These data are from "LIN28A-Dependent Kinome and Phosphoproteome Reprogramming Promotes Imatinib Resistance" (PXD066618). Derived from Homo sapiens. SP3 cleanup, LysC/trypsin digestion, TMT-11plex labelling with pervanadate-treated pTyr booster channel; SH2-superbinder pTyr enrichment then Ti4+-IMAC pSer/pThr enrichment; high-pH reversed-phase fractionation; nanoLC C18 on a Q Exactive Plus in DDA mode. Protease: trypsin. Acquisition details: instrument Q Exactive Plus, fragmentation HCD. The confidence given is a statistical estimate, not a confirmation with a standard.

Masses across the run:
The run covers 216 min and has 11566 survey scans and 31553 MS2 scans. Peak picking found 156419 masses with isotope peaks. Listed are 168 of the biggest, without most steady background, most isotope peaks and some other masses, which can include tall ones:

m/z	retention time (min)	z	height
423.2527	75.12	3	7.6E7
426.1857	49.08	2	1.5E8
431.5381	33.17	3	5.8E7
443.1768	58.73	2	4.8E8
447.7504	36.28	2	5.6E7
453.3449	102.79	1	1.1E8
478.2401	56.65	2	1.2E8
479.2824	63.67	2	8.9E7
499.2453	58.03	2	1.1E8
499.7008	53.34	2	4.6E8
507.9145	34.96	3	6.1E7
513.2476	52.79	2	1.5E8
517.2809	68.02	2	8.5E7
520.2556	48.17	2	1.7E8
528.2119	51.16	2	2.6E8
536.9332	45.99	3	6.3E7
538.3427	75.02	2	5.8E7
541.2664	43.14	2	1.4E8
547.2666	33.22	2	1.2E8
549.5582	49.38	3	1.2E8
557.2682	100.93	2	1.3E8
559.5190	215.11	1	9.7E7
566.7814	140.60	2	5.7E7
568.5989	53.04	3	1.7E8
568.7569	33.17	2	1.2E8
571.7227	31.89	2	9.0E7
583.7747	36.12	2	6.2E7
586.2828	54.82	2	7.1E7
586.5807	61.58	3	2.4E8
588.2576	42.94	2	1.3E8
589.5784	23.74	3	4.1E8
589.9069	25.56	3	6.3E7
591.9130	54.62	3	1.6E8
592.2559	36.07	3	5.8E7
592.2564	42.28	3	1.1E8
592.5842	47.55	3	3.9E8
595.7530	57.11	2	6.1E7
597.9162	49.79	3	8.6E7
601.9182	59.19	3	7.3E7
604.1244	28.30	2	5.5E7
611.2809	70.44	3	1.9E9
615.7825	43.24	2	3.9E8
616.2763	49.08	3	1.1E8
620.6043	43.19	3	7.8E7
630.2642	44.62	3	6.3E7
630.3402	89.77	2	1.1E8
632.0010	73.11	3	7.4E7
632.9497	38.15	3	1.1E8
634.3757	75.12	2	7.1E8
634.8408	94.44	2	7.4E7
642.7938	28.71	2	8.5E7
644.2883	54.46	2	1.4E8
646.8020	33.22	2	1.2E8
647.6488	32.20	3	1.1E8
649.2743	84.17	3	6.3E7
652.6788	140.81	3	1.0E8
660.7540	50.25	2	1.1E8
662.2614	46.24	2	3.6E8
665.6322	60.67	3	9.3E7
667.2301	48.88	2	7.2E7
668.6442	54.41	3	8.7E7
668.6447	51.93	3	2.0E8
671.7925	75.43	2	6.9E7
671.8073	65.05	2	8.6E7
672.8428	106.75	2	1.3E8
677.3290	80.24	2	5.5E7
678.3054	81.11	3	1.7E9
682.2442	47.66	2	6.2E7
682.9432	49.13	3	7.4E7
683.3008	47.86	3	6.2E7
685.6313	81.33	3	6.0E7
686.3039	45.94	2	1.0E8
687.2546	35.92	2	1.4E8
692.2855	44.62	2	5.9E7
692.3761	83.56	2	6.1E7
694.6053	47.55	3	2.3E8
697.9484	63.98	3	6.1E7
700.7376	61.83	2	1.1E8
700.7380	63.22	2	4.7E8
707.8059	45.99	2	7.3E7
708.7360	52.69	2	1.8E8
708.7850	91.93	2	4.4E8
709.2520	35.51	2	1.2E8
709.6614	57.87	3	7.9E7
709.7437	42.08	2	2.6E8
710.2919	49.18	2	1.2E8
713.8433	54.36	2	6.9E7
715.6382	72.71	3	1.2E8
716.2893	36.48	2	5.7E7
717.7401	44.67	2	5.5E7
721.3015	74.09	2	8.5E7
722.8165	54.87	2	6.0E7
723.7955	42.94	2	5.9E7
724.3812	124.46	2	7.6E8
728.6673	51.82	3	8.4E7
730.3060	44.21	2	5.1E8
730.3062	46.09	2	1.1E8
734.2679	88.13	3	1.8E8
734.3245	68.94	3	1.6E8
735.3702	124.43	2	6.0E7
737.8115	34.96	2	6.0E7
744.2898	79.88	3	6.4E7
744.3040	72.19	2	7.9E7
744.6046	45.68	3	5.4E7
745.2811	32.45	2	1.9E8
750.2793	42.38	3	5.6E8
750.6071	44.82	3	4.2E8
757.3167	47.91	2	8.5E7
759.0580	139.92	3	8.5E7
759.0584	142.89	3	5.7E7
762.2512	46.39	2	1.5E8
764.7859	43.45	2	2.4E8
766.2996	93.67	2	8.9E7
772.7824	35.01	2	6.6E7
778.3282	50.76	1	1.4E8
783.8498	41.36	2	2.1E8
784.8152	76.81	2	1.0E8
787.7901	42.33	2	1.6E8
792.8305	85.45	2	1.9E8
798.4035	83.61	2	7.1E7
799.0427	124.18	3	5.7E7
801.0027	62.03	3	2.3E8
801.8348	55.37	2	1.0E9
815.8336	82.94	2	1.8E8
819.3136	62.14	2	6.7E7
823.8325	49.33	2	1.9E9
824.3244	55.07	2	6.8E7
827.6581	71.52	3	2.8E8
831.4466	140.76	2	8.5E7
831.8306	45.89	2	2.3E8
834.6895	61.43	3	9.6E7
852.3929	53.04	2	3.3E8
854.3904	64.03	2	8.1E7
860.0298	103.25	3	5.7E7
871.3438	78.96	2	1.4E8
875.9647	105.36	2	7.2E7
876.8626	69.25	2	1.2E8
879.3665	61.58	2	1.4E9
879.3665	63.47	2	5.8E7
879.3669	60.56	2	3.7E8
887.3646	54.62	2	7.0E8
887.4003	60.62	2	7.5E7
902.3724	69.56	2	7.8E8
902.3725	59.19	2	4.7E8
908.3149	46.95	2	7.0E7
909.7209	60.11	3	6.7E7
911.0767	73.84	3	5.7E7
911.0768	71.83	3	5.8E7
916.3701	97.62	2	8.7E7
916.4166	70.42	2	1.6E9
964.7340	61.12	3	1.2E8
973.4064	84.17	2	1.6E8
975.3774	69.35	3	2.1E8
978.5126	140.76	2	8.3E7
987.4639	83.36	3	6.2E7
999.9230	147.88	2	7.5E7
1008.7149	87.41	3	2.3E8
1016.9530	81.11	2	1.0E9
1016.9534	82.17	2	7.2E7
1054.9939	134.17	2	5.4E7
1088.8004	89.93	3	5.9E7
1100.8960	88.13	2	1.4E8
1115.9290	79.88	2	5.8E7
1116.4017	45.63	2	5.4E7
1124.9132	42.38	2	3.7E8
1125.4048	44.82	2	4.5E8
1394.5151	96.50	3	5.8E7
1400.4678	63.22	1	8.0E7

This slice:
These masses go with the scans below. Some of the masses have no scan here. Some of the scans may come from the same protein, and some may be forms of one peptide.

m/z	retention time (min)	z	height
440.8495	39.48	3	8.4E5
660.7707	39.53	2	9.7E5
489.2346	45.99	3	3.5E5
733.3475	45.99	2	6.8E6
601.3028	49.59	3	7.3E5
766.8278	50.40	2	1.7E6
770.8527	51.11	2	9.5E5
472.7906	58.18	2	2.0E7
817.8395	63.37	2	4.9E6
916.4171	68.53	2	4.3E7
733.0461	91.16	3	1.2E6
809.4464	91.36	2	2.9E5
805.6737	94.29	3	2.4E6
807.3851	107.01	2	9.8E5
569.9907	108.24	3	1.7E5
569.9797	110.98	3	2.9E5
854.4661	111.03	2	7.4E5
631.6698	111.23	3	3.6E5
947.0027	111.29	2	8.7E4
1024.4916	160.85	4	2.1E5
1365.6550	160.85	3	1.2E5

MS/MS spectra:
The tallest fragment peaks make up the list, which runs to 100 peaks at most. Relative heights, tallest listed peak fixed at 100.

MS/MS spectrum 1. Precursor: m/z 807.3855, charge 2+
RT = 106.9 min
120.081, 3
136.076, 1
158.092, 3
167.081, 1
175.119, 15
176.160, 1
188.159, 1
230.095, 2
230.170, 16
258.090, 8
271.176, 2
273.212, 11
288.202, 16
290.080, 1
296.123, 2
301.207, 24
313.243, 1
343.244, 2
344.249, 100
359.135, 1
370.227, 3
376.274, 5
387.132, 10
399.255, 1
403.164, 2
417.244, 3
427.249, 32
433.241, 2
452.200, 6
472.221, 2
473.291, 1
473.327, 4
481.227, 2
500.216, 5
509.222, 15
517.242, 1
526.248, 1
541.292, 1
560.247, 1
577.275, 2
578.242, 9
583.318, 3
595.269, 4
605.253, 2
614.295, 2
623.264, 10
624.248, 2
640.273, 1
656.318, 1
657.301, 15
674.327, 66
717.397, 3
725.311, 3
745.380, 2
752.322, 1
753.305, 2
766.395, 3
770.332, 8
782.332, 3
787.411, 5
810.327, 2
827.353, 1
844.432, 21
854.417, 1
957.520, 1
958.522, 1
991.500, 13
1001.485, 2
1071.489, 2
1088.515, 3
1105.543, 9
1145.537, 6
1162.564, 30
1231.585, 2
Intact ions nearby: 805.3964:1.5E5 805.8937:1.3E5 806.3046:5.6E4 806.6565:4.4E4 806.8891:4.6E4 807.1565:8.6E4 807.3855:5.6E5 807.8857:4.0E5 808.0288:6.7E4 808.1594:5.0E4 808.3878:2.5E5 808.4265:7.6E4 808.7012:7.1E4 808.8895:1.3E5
Assignments:
mz,ion
175.119,y1 +R
288.202,y2 +L
417.244,y3 +E
577.275,y4 +C(cam)
674.327,y5 +P
787.411,y6 +I
844.432,y7 +G
991.500,y8 +F
1105.543,y9 +N
1162.564,y10 +G
301.207,b1 +(tmt)-A
452.200,b2 +C(triox)
509.222,b3 +G
623.264,b4 +N
770.332,b5 +F
827.353,b6 +G
158.092,y1-NH3
271.176,y2-NH3
560.247,y4-NH3
656.318,y5-H2O
657.301,y5-NH3
1088.515,y9-NH3
1145.537,y10-NH3
605.253,b4-H2O
752.322,b5-H2O
753.305,b5-NH3
810.327,b6-NH3
273.212,a1
481.227,a3
595.269,a4
230.095,internal PC(cam)-CO
258.090,internal PC(cam)
290.080,internal C(cam)E
387.132,internal PC(cam)E
403.164,internal C(cam)EL
500.216,internal IPC(cam)E
120.081,immonium F
230.170,cleaved tag
Assignment: (tmt)-AC(triox)GNFGIPC(cam)ELR
Match confidence: 0.90
From: Bifunctional phosphoribosylaminoimidazole carboxylase/phosphoribosylaminoimidazole succinocarboxamide synthetase (PAICS, P22234)

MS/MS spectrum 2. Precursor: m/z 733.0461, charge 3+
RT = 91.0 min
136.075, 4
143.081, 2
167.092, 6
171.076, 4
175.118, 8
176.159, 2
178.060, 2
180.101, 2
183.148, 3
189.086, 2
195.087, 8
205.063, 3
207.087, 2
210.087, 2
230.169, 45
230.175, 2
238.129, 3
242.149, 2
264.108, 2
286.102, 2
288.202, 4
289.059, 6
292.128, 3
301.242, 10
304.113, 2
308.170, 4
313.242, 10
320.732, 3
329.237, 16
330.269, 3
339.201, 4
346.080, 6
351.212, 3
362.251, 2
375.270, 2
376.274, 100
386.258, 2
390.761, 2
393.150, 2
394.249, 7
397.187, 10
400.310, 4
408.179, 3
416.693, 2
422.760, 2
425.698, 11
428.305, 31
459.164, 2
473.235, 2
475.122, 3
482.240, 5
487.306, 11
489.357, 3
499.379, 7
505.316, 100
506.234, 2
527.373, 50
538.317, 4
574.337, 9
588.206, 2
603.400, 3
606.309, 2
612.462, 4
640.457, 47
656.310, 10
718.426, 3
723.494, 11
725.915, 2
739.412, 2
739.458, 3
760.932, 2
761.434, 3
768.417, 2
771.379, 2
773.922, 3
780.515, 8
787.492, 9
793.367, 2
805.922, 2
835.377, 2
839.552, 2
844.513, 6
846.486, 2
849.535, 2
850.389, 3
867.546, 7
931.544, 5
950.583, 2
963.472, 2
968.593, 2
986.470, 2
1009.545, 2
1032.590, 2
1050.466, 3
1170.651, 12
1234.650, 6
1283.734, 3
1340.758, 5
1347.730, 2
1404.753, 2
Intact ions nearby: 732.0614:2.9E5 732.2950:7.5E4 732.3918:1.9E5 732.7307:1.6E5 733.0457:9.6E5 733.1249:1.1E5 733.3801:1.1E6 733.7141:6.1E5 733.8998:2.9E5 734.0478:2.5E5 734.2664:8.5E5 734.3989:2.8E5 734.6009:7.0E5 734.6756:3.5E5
Assignments:
mz,ion
376.274,y1 +K(tmt)
505.316,y2 +E
656.310,y3 +C(triox)
793.367,y4 +H
397.187,y4++
850.389,y5 +G
425.698,y5++
963.472,y6 +L
482.240,y6++
329.237,b1 +(tmt)-V
428.305,b2 +V
527.373,b3 +V
640.457,b4 +L
787.492,b5 +M(ox)
844.513,b6 +G
931.544,b7 +S
1032.590,b8 +T
1234.650,b10 +SD
1347.730,b11 +L
1404.753,b12 +G
487.306,y2-H2O
416.693,y5-H2O++
473.235,y6-H2O++
723.494,b5-CH4SO
780.515,b6-CH4SO
867.546,b7-CH4SO
968.593,b8-CH4SO
1170.651,b10-CH4SO
1283.734,b11-CH4SO
1340.758,b12-CH4SO
301.242,a1
400.310,a2
499.379,a3
612.462,a4
167.092,internal GH-CO
171.076,internal ST-H2O
189.086,internal ST
195.087,internal GH
205.063,internal M(ox)G
286.102,internal TSD-H2O
289.059,internal HC(triox)
304.113,internal TSD
308.170,internal LGH
346.080,internal GHC(triox)
459.164,internal LGHC(triox)
475.122,internal GHC(triox)E
230.169,cleaved tag
Assignment: (tmt)-VVVLM(ox)GSTSDLGHC(triox)EK(tmt)
Match confidence: 0.90
From: Bifunctional phosphoribosylaminoimidazole carboxylase/phosphoribosylaminoimidazole succinocarboxamide synthetase (PAICS, P22234)

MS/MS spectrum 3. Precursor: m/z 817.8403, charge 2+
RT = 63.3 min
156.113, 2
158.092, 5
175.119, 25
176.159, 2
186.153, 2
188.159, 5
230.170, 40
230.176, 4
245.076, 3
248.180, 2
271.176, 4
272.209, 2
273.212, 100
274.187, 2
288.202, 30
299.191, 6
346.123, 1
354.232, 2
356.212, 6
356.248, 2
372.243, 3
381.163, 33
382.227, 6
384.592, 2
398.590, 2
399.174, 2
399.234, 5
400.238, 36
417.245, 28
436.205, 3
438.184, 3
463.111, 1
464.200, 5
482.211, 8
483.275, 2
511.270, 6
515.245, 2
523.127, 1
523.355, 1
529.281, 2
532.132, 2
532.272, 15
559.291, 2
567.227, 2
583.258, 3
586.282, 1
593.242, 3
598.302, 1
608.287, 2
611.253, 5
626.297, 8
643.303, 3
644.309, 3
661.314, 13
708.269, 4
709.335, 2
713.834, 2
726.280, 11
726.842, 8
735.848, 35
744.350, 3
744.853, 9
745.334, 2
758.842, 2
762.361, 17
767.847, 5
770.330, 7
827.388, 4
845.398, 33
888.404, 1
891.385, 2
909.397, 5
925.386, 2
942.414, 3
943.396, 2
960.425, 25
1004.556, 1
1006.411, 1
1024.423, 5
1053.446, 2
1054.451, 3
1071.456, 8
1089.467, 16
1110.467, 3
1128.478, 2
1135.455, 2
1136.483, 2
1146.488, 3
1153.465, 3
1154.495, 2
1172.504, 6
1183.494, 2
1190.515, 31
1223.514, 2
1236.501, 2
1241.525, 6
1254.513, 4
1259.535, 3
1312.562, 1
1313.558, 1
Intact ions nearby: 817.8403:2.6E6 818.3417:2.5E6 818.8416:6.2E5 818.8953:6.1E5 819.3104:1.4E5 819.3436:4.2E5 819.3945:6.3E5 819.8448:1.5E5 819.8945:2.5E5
Assignments:
mz,ion
175.119,y1 +R
288.202,y2 +L
417.245,y3 +E
532.272,y4 +D
661.314,y5 +E
762.361,y6 +T
909.397,y7 +M(ox)
1024.423,y8 +D
1153.465,y9 +E
1254.513,y10 +T
381.163,b1 +(tmt)-C(triox)
482.211,b2 +T
611.253,b3 +E
726.280,b4 +D
158.092,y1-NH3
271.176,y2-NH3
399.234,y3-H2O
515.245,y4-NH3
643.303,y5-H2O
744.350,y6-H2O
745.334,y6-NH3
845.398,y7-CH4SO
891.385,y7-H2O
960.425,y8-CH4SO
1006.411,y8-H2O
1089.467,y9-CH4SO
1135.455,y9-H2O
1190.515,y10-CH4SO
1236.501,y10-H2O
464.200,b2-H2O
593.242,b3-H2O
708.269,b4-H2O
583.258,a3
346.123,internal TED
230.170,cleaved tag
Assignment: (tmt)-C(triox)TEDM(ox)TEDELR
Match confidence: 0.90
From: TAR DNA-binding protein 43 (TARDBP, Q13148)

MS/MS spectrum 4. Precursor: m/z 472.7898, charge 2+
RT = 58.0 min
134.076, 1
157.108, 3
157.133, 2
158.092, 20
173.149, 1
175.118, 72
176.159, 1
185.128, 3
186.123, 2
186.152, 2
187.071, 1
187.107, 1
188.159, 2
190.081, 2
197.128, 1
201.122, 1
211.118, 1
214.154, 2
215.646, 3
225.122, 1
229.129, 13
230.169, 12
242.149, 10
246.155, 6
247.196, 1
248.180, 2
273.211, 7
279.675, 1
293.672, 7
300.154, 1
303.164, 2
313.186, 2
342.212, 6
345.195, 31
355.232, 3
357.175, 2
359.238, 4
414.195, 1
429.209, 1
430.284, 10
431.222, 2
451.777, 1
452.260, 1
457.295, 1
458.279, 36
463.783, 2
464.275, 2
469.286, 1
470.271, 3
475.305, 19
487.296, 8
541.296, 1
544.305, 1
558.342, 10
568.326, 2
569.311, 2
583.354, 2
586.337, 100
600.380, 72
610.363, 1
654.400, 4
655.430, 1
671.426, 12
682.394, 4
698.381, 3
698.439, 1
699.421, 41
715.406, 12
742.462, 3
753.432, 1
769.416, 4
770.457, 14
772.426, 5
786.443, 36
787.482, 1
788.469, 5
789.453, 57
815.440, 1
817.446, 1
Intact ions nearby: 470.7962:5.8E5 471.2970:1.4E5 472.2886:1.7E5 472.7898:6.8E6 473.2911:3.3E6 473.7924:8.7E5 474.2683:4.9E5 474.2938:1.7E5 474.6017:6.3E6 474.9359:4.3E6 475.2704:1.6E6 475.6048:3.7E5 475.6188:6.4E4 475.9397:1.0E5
Assignments:
mz,ion
175.118,y1 +R
246.155,y2 +A
359.238,y3 +I
487.296,y5 +GA
600.380,y6 +I
345.195,b1 +(tmt)-D
458.279,b2 +I
586.337,b4 +GA
699.421,b5 +I
770.457,b6 +A
157.108,y1-H2O
158.092,y1-NH3
229.129,y2-NH3
342.212,y3-NH3
470.271,y5-NH3
583.354,y6-NH3
568.326,b4-H2O
558.342,a4
671.426,a5
742.462,a6
463.783,precursor-H2O++
464.275,precursor-NH3++
157.133,internal AI-CO
185.128,internal AI
242.149,internal IGA
313.186,internal GAIA
355.232,internal IGAI
230.169,cleaved tag
Assignment: (tmt)-DIGAIAR
Match confidence: 0.50
Next best: (tmt)-DLGALAR (confidence 0.50)
Mass alone cannot separate the I and L versions.
From: C-X-C chemokine receptor type 3 (CXCR3, P49682) (or a close relative)

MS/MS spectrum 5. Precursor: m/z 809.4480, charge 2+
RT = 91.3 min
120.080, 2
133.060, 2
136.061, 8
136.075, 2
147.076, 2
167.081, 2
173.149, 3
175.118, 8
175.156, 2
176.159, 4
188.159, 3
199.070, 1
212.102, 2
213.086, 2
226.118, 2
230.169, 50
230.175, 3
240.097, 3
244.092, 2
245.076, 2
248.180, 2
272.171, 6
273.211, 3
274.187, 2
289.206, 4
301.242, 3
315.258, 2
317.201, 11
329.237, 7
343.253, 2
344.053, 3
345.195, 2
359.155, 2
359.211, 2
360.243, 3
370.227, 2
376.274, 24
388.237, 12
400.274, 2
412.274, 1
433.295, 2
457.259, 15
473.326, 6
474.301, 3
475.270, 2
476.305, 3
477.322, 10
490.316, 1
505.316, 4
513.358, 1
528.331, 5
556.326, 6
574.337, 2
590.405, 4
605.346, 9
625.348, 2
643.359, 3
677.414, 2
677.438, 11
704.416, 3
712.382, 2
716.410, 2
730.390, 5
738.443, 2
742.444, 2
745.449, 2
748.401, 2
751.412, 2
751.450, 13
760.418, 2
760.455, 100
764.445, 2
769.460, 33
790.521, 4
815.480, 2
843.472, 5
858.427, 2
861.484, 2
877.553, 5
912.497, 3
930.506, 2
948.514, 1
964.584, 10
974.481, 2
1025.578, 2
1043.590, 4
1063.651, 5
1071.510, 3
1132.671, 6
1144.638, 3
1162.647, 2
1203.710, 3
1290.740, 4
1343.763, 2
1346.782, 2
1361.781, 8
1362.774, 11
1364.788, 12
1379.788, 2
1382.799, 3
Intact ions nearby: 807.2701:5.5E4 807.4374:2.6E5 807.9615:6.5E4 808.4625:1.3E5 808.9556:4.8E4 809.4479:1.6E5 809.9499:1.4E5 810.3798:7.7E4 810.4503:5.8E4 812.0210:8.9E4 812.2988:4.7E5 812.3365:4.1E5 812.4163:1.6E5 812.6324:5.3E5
Assignments:
mz,ion
376.274,y1 +K(tmt)
477.322,y2 +T
590.405,y3 +L
677.438,y4 +S
790.521,y5 +I
877.553,y6 +S
964.584,y7 +S
1063.651,y8 +V
317.201,b1 +(tmt)-S
388.237,b2 +A
1132.671,y9-H3PO4
1203.710,y10-H3PO4
370.227,b2-H2O
457.259,b3-H3PO4
556.326,b4-H3PO4
643.359,b5-H3PO4
730.390,b6-H3PO4
843.472,b7-H3PO4
930.506,b8-H3PO4
1043.590,b9-H3PO4
1144.638,b10-H3PO4
289.206,a1
360.243,a2
760.455,precursor-H3PO4++
230.169,cleaved tag
Assignment: (tmt)-SAS(ph)VSSISLTK(tmt)
Match confidence: 0.95
From: Son of sevenless homolog 1 (SOS1, Q07889)

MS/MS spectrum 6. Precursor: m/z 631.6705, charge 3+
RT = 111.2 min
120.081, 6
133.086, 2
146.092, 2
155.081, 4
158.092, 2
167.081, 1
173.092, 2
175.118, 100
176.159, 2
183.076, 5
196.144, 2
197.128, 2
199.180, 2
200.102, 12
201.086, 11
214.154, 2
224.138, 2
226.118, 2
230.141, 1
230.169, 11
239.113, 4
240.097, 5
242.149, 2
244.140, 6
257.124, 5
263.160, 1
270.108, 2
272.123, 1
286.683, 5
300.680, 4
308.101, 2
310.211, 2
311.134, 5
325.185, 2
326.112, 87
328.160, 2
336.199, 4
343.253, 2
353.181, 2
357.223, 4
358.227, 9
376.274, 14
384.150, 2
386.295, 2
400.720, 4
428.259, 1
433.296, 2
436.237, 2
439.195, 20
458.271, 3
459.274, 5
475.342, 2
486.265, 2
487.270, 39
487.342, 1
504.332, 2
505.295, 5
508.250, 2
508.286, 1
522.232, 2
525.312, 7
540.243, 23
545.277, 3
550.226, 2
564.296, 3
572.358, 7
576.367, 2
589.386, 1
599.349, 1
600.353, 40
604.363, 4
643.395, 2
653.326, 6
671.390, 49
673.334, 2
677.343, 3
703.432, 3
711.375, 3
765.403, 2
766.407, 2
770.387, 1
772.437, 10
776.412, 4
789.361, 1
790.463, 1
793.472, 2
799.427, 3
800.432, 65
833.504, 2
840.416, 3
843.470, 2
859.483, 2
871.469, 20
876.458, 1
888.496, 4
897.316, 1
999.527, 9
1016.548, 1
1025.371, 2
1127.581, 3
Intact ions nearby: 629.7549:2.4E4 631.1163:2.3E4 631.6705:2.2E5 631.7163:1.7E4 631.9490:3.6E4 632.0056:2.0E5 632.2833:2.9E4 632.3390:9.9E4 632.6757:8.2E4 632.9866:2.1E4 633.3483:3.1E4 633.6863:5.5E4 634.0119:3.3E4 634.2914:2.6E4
Assignments:
mz,ion
175.118,y1 +R
326.112,y2 +C(triox)
439.195,y3 +I
540.243,y4 +T
653.326,y5 +I
766.407,y6 +L
358.227,b1 +(tmt)-Q
487.270,b2 +E
600.353,b3 +I
671.390,b4 +A
800.432,b5 +E
871.469,b6 +A
999.527,b7 +Q
1127.581,b8 +Q
158.092,y1-NH3
308.101,y2-H2O
522.232,y4-H2O
876.458,y7-H2O
459.274,a2
572.358,a3
643.395,a4
772.437,a5
843.470,a6
173.092,internal AE-CO
183.076,internal AE-H2O
200.102,internal AQ
201.086,internal AE
214.154,internal QL-CO
242.149,internal QL
257.124,internal QQ
272.123,internal AEA
328.160,internal AQQ
230.169,cleaved tag
Assignment: (tmt)-QEIAEAQQLITIC(triox)R
Match confidence: 0.90
From: Coatomer subunit alpha (COPA, P53621)

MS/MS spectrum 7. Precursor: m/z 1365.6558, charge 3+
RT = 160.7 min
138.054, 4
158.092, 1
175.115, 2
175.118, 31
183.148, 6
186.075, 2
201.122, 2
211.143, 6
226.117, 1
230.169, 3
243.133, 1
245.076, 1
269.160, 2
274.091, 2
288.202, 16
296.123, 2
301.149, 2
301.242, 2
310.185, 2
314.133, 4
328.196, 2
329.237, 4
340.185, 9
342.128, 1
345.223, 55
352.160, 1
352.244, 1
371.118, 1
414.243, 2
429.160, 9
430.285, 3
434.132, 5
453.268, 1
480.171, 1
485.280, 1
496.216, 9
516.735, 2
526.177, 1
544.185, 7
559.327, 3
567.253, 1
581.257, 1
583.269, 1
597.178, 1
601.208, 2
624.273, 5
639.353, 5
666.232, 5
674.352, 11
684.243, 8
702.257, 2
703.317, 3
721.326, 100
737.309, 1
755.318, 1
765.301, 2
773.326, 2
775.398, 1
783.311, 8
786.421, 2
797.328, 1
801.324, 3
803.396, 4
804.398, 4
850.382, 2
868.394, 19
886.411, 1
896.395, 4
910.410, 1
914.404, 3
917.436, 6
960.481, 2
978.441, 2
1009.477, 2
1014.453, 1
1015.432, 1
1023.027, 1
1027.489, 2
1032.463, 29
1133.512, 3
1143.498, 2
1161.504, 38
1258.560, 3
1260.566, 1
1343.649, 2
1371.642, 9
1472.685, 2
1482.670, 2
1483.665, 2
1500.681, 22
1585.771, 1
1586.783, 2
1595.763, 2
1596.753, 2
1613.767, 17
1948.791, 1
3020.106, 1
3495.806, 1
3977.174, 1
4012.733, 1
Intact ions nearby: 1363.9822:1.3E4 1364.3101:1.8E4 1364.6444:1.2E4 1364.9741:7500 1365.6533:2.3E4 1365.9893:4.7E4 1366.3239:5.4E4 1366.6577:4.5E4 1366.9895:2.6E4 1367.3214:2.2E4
Assignments:
mz,ion
175.118,y1 +R
288.202,y2 +L
345.223,y3 +G
496.216,y4 +C(triox)
567.253,y5 +A
624.273,y6 +G
721.326,y7 +P
868.394,y8 +F
329.237,b1 +(tmt)-V
430.285,b2 +T
559.327,b3 +E
674.352,b4 +D
803.396,b5 +E
917.436,b6 +N
1032.463,b7 +D
1161.504,b8 +E
1258.560,b9 +P
1371.642,b10 +I
1500.681,b11 +E
1613.767,b12 +I
158.092,y1-NH3
328.196,y3-NH3
1014.453,b7-H2O
1015.432,b7-NH3
1143.498,b8-H2O
1482.670,b11-H2O
1483.665,b11-NH3
1595.763,b12-H2O
1596.753,b12-NH3
301.242,a1
775.398,a5
1133.512,a8
1343.649,a10
1472.685,a11
1585.771,a12
183.148,internal PI-CO
201.122,internal TV
211.143,internal PI
226.117,internal PGA
243.133,internal IE
245.076,internal ED
296.123,internal PSE-H2O
301.149,internal TAQ
314.133,internal PSE
340.185,internal EPI
342.128,internal DEP
429.160,internal PSED
434.132,internal PGAC(triox)G
453.268,internal PIEI
544.185,internal PSEDD
601.208,internal PSEDDG
230.169,cleaved tag
804.398,b5 13C
1586.783,a12 13C
Assignment: (tmt)-VTEDENDEPIEIPSEDDGTVLLSTVTAQFPGAC(triox)GLR
Match confidence: 0.90
From: TAR DNA-binding protein 43 (TARDBP, Q13148)

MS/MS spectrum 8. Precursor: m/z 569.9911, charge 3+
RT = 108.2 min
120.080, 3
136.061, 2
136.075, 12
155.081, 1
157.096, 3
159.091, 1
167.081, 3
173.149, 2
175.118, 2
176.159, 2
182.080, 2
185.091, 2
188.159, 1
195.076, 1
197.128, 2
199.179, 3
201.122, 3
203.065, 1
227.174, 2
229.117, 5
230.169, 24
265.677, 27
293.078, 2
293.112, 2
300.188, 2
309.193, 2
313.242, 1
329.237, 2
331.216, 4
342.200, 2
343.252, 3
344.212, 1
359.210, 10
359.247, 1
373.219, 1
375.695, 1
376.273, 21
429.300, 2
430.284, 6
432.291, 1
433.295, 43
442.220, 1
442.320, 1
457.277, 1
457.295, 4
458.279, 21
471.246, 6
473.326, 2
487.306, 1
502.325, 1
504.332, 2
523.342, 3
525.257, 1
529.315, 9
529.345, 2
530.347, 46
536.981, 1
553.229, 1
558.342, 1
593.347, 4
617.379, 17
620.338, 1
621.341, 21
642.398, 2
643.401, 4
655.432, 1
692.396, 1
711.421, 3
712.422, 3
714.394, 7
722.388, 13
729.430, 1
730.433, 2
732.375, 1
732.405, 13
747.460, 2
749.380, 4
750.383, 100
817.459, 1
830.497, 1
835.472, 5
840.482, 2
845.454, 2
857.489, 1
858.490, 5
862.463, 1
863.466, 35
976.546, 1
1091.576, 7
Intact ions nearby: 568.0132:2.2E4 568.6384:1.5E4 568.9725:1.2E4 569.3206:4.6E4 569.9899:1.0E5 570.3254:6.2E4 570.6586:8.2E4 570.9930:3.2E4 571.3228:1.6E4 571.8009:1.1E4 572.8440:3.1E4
Assignments:
mz,ion
376.273,y1 +K(tmt)
433.295,y2 +G
530.347,y3 +P
265.677,y3++
617.379,y4 +S
309.193,y4++
732.405,y5 +D
359.210,b1 +(tmt)-E
458.279,b2 +V
621.341,b3 +Y
750.383,b4 +E
863.466,b5 +L
976.546,b6 +L
1091.576,b7 +D
359.247,y1-NH3
300.188,y4-H2O++
714.394,y5-H2O
732.375,b4-H2O
845.454,b5-H2O
331.216,a1
430.284,a2
593.347,a3
722.388,a4
835.472,a5
155.081,internal PG
157.096,internal SP-CO
167.081,internal SP-H2O
185.091,internal SP
199.179,internal LL-CO
201.122,internal LD-CO
203.065,internal DS
227.174,internal LL
229.117,internal LD
293.112,internal YE
342.200,internal LLD
136.075,immonium Y
230.169,cleaved tag
Assignment: (tmt)-EVYELLDSPGK(tmt)
Match confidence: 0.99
From: Bifunctional phosphoribosylaminoimidazole carboxylase/phosphoribosylaminoimidazole succinocarboxamide synthetase (PAICS, P22234)

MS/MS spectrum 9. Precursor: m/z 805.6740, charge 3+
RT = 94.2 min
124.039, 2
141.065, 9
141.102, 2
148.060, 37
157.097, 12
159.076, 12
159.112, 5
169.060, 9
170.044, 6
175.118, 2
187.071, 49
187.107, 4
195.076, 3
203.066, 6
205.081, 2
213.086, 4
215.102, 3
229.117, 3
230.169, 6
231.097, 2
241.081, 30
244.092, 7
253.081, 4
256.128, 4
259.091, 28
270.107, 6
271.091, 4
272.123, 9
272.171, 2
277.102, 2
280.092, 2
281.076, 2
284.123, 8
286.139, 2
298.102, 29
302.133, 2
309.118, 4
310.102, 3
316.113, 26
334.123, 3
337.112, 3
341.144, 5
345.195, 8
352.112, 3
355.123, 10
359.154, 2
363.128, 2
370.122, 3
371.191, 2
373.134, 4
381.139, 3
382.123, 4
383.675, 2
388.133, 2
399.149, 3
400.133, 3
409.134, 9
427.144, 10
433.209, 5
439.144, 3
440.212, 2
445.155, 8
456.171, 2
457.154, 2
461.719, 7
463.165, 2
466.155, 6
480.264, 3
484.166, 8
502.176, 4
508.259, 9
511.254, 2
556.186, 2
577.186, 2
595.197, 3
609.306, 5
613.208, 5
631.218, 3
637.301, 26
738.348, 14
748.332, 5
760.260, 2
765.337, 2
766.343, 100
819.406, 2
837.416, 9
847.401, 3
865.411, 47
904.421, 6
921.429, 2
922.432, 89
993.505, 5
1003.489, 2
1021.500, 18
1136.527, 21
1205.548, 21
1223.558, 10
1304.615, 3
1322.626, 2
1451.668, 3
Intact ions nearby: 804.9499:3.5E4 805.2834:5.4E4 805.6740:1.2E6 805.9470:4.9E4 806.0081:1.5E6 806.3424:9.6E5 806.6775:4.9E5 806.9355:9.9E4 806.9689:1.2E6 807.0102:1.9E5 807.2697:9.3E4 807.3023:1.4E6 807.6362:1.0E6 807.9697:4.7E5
Assignments: none made
Assignment: unidentified

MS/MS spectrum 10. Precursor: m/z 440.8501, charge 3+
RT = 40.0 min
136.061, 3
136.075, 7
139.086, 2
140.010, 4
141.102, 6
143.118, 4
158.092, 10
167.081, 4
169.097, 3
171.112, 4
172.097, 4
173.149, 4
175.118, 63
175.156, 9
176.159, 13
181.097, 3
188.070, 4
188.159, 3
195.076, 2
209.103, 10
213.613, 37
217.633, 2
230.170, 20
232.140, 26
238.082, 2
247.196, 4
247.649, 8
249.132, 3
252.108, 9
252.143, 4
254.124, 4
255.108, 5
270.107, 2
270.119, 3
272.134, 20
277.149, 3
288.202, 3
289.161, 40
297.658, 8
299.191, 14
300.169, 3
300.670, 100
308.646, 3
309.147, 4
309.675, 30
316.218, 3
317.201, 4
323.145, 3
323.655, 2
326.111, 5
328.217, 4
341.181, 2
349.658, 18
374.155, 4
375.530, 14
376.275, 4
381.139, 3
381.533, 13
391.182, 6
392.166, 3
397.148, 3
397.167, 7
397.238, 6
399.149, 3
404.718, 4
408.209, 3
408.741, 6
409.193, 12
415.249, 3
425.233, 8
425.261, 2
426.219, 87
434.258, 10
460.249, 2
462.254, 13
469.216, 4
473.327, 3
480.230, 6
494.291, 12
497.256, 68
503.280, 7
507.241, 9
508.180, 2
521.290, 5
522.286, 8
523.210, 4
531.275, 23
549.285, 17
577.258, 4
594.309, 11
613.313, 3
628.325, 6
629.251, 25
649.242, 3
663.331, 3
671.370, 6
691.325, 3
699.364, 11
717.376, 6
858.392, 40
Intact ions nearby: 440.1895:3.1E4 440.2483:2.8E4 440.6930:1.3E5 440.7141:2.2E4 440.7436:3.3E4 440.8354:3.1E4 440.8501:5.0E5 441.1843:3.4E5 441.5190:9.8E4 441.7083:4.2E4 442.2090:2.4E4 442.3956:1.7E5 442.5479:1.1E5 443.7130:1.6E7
Assignments:
mz,ion
175.118,y1 +R
289.161,y2 +N
426.219,y3 +H
213.613,y3++
497.256,y4 +A
249.132,y4++
594.309,y5 +P
297.658,y5++
397.167,b1 +(tmt)-S(ph)
158.092,y1-NH3
272.134,y2-NH3
408.209,y3-H2O
409.193,y3-NH3
480.230,y4-NH3
663.331,y6-H3PO4
462.254,b2-H3PO4
629.251,b3-H3PO4
323.145,internal AHN
136.075,immonium Y
230.170,cleaved tag
Assignment: (tmt)-S(ph)YS(ph)PAHNR
Match confidence: 0.95
From: Thyroid hormone receptor-associated protein 3 (THRAP3, Q9Y2W1)

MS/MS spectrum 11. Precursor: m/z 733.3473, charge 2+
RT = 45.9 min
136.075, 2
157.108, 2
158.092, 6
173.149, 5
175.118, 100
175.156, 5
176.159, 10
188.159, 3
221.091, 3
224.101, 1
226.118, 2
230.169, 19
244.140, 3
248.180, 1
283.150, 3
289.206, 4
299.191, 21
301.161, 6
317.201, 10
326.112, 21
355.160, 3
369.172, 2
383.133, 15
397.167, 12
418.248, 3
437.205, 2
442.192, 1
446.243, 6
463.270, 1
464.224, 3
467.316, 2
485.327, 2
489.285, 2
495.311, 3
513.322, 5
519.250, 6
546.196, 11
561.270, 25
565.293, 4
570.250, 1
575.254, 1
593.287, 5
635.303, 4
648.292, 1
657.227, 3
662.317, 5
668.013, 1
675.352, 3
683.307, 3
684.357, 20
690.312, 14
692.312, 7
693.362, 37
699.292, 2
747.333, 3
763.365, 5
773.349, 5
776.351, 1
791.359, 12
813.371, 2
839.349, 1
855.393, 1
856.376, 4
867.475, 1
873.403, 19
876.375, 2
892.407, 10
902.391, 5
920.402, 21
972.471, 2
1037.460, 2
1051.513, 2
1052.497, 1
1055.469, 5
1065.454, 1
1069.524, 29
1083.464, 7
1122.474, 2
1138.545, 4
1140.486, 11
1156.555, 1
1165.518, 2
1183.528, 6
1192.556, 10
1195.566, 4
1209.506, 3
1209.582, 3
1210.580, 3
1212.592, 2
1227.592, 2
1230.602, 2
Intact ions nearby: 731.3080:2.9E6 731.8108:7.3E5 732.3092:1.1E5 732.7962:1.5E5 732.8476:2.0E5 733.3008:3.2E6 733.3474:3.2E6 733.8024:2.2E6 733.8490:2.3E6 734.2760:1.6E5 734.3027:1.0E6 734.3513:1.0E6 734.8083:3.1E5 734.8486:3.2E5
Assignments:
mz,ion
175.118,y1 +R
519.250,y4 +SQE
648.292,y5 +E
776.351,y6 +Q
873.403,y7 +P
437.205,y7++
972.471,y8 +V
1069.524,y9 +P
397.167,b1 +(tmt)-S(ph)
593.287,b3 +PV
157.108,y1-H2O
158.092,y1-NH3
855.393,y7-H2O
856.376,y7-NH3
1051.513,y9-H2O
1052.497,y9-NH3
495.311,b3-H3PO4
369.172,a1
565.293,a3
684.357,precursor-H3PO4++
355.160,internal PQE
442.192,internal PQES
570.250,internal PQESQ
699.292,internal PQESQE
230.169,cleaved tag
Assignment: (tmt)-S(ph)PVPQESQER
Match confidence: 0.99
From: Zinc finger protein with KRAB and SCAN domains 8 (ZKSCAN8, Q15776)

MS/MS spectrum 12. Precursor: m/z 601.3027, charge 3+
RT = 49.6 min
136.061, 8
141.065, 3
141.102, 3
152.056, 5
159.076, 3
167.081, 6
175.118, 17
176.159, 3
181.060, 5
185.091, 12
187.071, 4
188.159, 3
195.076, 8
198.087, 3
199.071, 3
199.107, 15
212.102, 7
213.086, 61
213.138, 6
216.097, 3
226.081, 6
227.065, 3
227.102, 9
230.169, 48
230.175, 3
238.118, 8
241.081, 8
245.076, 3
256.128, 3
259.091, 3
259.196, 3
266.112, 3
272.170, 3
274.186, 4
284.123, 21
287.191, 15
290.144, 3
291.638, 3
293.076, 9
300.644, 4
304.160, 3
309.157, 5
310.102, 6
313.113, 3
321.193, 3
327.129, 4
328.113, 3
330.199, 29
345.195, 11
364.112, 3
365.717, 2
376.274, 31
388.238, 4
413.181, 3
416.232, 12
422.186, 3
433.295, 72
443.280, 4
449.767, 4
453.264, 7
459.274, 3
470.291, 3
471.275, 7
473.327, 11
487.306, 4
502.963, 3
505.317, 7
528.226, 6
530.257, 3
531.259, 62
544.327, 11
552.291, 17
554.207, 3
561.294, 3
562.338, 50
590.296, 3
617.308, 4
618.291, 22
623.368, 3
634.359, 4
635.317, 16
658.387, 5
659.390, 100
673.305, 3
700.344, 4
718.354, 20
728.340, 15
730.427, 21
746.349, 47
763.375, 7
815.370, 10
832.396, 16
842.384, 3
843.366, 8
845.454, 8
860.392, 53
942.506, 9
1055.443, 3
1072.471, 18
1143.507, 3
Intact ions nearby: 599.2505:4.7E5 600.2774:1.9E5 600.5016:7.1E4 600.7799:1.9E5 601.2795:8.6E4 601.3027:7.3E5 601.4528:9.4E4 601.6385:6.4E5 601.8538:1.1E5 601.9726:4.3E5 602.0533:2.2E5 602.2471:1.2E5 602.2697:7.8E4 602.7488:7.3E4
Assignments:
mz,ion
376.274,y1 +K(tmt)
433.295,y2 +G
562.338,y3 +E
659.390,y4 +P
330.199,y4++
730.427,y5 +A
365.717,y5++
845.454,y6 +D
942.506,y7 +P
345.195,b1 +(tmt)-D
416.232,b2 +A
531.259,b3 +D
618.291,b4 +S
746.349,b5 +Q
860.392,b6 +N
1072.471,b8 +PD
1143.507,b9 +A
544.327,y3-H2O
321.193,y4-H2O++
728.340,b5-H2O
842.384,b6-H2O
843.366,b6-NH3
1055.443,b8-NH3
388.238,a2
590.296,a4
718.354,a5
832.396,a6
159.076,internal AD-CO
185.091,internal PD-CO
187.071,internal AD
198.087,internal SQ-H2O
199.107,internal PE-CO
212.102,internal NP
213.086,internal PD
216.097,internal SQ
227.102,internal PE
284.123,internal PDA
327.129,internal NPD
230.169,cleaved tag
Assignment: (tmt)-DADSQNPDAPEGK(tmt)
Match confidence: 0.99
From: Coatomer subunit alpha (COPA, P53621)

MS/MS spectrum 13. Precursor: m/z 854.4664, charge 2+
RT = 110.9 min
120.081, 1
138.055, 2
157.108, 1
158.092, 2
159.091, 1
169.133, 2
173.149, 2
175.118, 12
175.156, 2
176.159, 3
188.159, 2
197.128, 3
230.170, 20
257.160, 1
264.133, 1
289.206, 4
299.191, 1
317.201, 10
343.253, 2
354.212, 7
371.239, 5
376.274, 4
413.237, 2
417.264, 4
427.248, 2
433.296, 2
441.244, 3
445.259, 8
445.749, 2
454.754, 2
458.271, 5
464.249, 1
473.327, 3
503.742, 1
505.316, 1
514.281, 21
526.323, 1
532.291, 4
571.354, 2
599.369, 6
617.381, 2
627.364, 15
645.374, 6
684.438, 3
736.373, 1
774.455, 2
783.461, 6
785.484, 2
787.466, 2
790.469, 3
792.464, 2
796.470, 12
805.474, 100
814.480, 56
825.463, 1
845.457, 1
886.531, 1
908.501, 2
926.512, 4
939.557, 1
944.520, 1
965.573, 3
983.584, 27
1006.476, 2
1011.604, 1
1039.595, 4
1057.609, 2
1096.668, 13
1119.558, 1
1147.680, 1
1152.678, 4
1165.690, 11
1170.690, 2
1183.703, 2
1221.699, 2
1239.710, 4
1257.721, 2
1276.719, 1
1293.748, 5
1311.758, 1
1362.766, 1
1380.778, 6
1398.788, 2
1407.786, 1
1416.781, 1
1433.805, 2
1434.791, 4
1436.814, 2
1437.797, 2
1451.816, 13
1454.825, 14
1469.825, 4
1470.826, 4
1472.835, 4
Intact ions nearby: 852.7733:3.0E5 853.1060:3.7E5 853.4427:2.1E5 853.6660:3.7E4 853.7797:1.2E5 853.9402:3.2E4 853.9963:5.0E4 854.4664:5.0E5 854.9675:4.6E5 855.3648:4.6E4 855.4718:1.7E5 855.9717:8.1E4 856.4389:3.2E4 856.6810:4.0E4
Assignments:
mz,ion
175.118,y1 +R
371.239,y3 +PV
458.271,y4 +S
571.354,y5 +L
684.438,y6 +L
785.484,y7 +T
886.531,y8 +T
983.584,y9 +P
1096.668,y10 +L
317.201,b1 +(tmt)-S
445.259,b2 +Q
157.108,y1-H2O
158.092,y1-NH3
257.160,y2-NH3
354.212,y3-NH3
441.244,y4-NH3
965.573,y9-H2O
1165.690,y11-H3PO4
1293.748,y12-H3PO4
427.248,b2-H2O
514.281,b3-H3PO4
627.364,b4-H3PO4
825.463,b6-H3PO4
926.512,b7-H3PO4
1006.476,b7-H2O
1039.595,b8-H3PO4
1119.558,b8-H2O
1152.678,b9-H3PO4
1239.710,b10-H3PO4
289.206,a1
417.264,a2
805.474,precursor-H3PO4++
845.457,precursor-H2O++
169.133,internal PV-CO
197.128,internal PV
413.237,internal LPTT
526.323,internal PTTLL
230.170,cleaved tag
Assignment: (tmt)-SQS(ph)LPTTLLSPVR
Match confidence: 0.98
From: Protein ITPRID2 (ITPRID2, P28290)

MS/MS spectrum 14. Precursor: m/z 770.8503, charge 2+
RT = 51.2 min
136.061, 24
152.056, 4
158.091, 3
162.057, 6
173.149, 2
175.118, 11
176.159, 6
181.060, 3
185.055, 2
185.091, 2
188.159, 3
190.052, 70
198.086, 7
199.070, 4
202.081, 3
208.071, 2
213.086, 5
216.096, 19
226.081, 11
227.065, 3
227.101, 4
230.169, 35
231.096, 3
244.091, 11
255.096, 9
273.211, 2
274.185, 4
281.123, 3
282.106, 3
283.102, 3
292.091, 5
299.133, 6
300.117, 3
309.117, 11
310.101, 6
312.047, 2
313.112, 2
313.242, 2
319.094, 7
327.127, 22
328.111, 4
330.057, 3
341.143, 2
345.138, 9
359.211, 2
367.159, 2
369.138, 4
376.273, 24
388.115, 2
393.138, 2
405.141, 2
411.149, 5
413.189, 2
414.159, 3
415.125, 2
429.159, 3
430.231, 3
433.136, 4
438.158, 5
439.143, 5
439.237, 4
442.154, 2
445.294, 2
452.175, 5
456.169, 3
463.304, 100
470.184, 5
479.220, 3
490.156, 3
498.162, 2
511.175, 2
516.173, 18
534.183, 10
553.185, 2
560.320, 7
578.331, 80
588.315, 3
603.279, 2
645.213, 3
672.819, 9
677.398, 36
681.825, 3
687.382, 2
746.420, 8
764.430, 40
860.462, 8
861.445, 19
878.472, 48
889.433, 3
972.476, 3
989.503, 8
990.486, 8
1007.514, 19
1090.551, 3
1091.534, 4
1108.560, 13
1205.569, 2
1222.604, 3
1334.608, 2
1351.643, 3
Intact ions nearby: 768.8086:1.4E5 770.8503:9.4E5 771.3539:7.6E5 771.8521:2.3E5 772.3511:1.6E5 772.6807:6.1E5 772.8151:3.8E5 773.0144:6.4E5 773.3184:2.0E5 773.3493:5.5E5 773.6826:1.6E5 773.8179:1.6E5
Assignments:
mz,ion
376.273,y1 +K(tmt)
463.304,y2 +S
578.331,y3 +D
677.398,y4 +V
764.430,y5 +S
878.472,y6 +N
1007.514,y7 +E
1108.560,y8 +T
1222.604,y9 +N
1351.643,y10 +E
190.052,b1 +(ac)-M(ox)
319.094,b2 +E
433.136,b3 +N
534.183,b4 +T
445.294,y2-H2O
560.320,y3-H2O
746.420,y5-H2O
860.462,y6-H2O
861.445,y6-NH3
989.503,y7-H2O
990.486,y7-NH3
1090.551,y8-H2O
1091.534,y8-NH3
1205.569,y9-NH3
1334.608,y10-NH3
255.096,b2-CH4SO
369.138,b3-CH4SO
415.125,b3-H2O
470.184,b4-CH4SO
516.173,b4-H2O
645.213,b5-H2O
162.057,a1
405.141,a3
198.086,internal NT-H2O
202.081,internal NS
213.086,internal TE-H2O
216.096,internal NT
226.081,internal EN-H2O
231.096,internal TE
244.091,internal EN
327.127,internal ENT-H2O
345.138,internal ENT
230.169,cleaved tag
Assignment: (ac)-M(ox)ENTENSVDSK(tmt)
Match confidence: 0.99
From: Caspase-3 (CASP3, P42574)

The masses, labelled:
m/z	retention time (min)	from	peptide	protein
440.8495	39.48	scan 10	(tmt)-S(ph)YS(ph)PAHNR	THRAP3
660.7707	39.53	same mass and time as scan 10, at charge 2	(tmt)-S(ph)YS(ph)PAHNR	THRAP3
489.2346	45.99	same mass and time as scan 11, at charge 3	(tmt)-S(ph)PVPQESQER	ZKSCAN8
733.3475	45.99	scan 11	(tmt)-S(ph)PVPQESQER	ZKSCAN8
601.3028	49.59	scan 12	(tmt)-DADSQNPDAPEGK(tmt)	COPA
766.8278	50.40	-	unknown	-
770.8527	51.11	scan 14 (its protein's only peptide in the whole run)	(ac)-M(ox)ENTENSVDSK(tmt)	CASP3 (rests on one peptide)
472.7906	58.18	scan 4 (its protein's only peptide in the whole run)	(tmt)-DIGAIAR (I or L uncertain)	CXCR3 (or a close relative) (rests on one peptide)
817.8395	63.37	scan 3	(tmt)-C(triox)TEDM(ox)TEDELR	TARDBP
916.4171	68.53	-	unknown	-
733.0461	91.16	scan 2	(tmt)-VVVLM(ox)GSTSDLGHC(triox)EK(tmt)	PAICS
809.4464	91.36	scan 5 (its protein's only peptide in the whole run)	(tmt)-SAS(ph)VSSISLTK(tmt)	SOS1 (rests on one peptide)
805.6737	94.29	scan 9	unknown	-
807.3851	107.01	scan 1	(tmt)-AC(triox)GNFGIPC(cam)ELR	PAICS
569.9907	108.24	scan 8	(tmt)-EVYELLDSPGK(tmt)	PAICS
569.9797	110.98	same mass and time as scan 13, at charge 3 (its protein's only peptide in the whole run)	(tmt)-SQS(ph)LPTTLLSPVR	ITPRID2 (rests on one peptide)
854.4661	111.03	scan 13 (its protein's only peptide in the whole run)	(tmt)-SQS(ph)LPTTLLSPVR	ITPRID2 (rests on one peptide)
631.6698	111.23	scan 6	(tmt)-QEIAEAQQLITIC(triox)R	COPA
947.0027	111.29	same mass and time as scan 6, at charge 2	(tmt)-QEIAEAQQLITIC(triox)R	COPA
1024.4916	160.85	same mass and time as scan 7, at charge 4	(tmt)-VTEDENDEPIEIPSEDDGTVLLSTVTAQFPGAC(triox)GLR	TARDBP
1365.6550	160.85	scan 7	(tmt)-VTEDENDEPIEIPSEDDGTVLLSTVTAQFPGAC(triox)GLR	TARDBP

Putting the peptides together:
- Scans 1, 2 and 8: 3 peptides of Bifunctional phosphoribosylaminoimidazole carboxylase/phosphoribosylaminoimidazole succinocarboxamide synthetase (PAICS, P22234). These scans cover residues 20-30, 268-283 and 287-298 of its 425 residues.
- Scans 3 and 7: 2 peptides of TAR DNA-binding protein 43 (TARDBP, Q13148). These scans cover residues 7-42 and 198-208 of its 414 residues.
- Scans 6 and 12: 2 peptides of Coatomer subunit alpha (COPA, P53621). These scans cover residues 399-411 and 1045-1058 of its 1224 residues.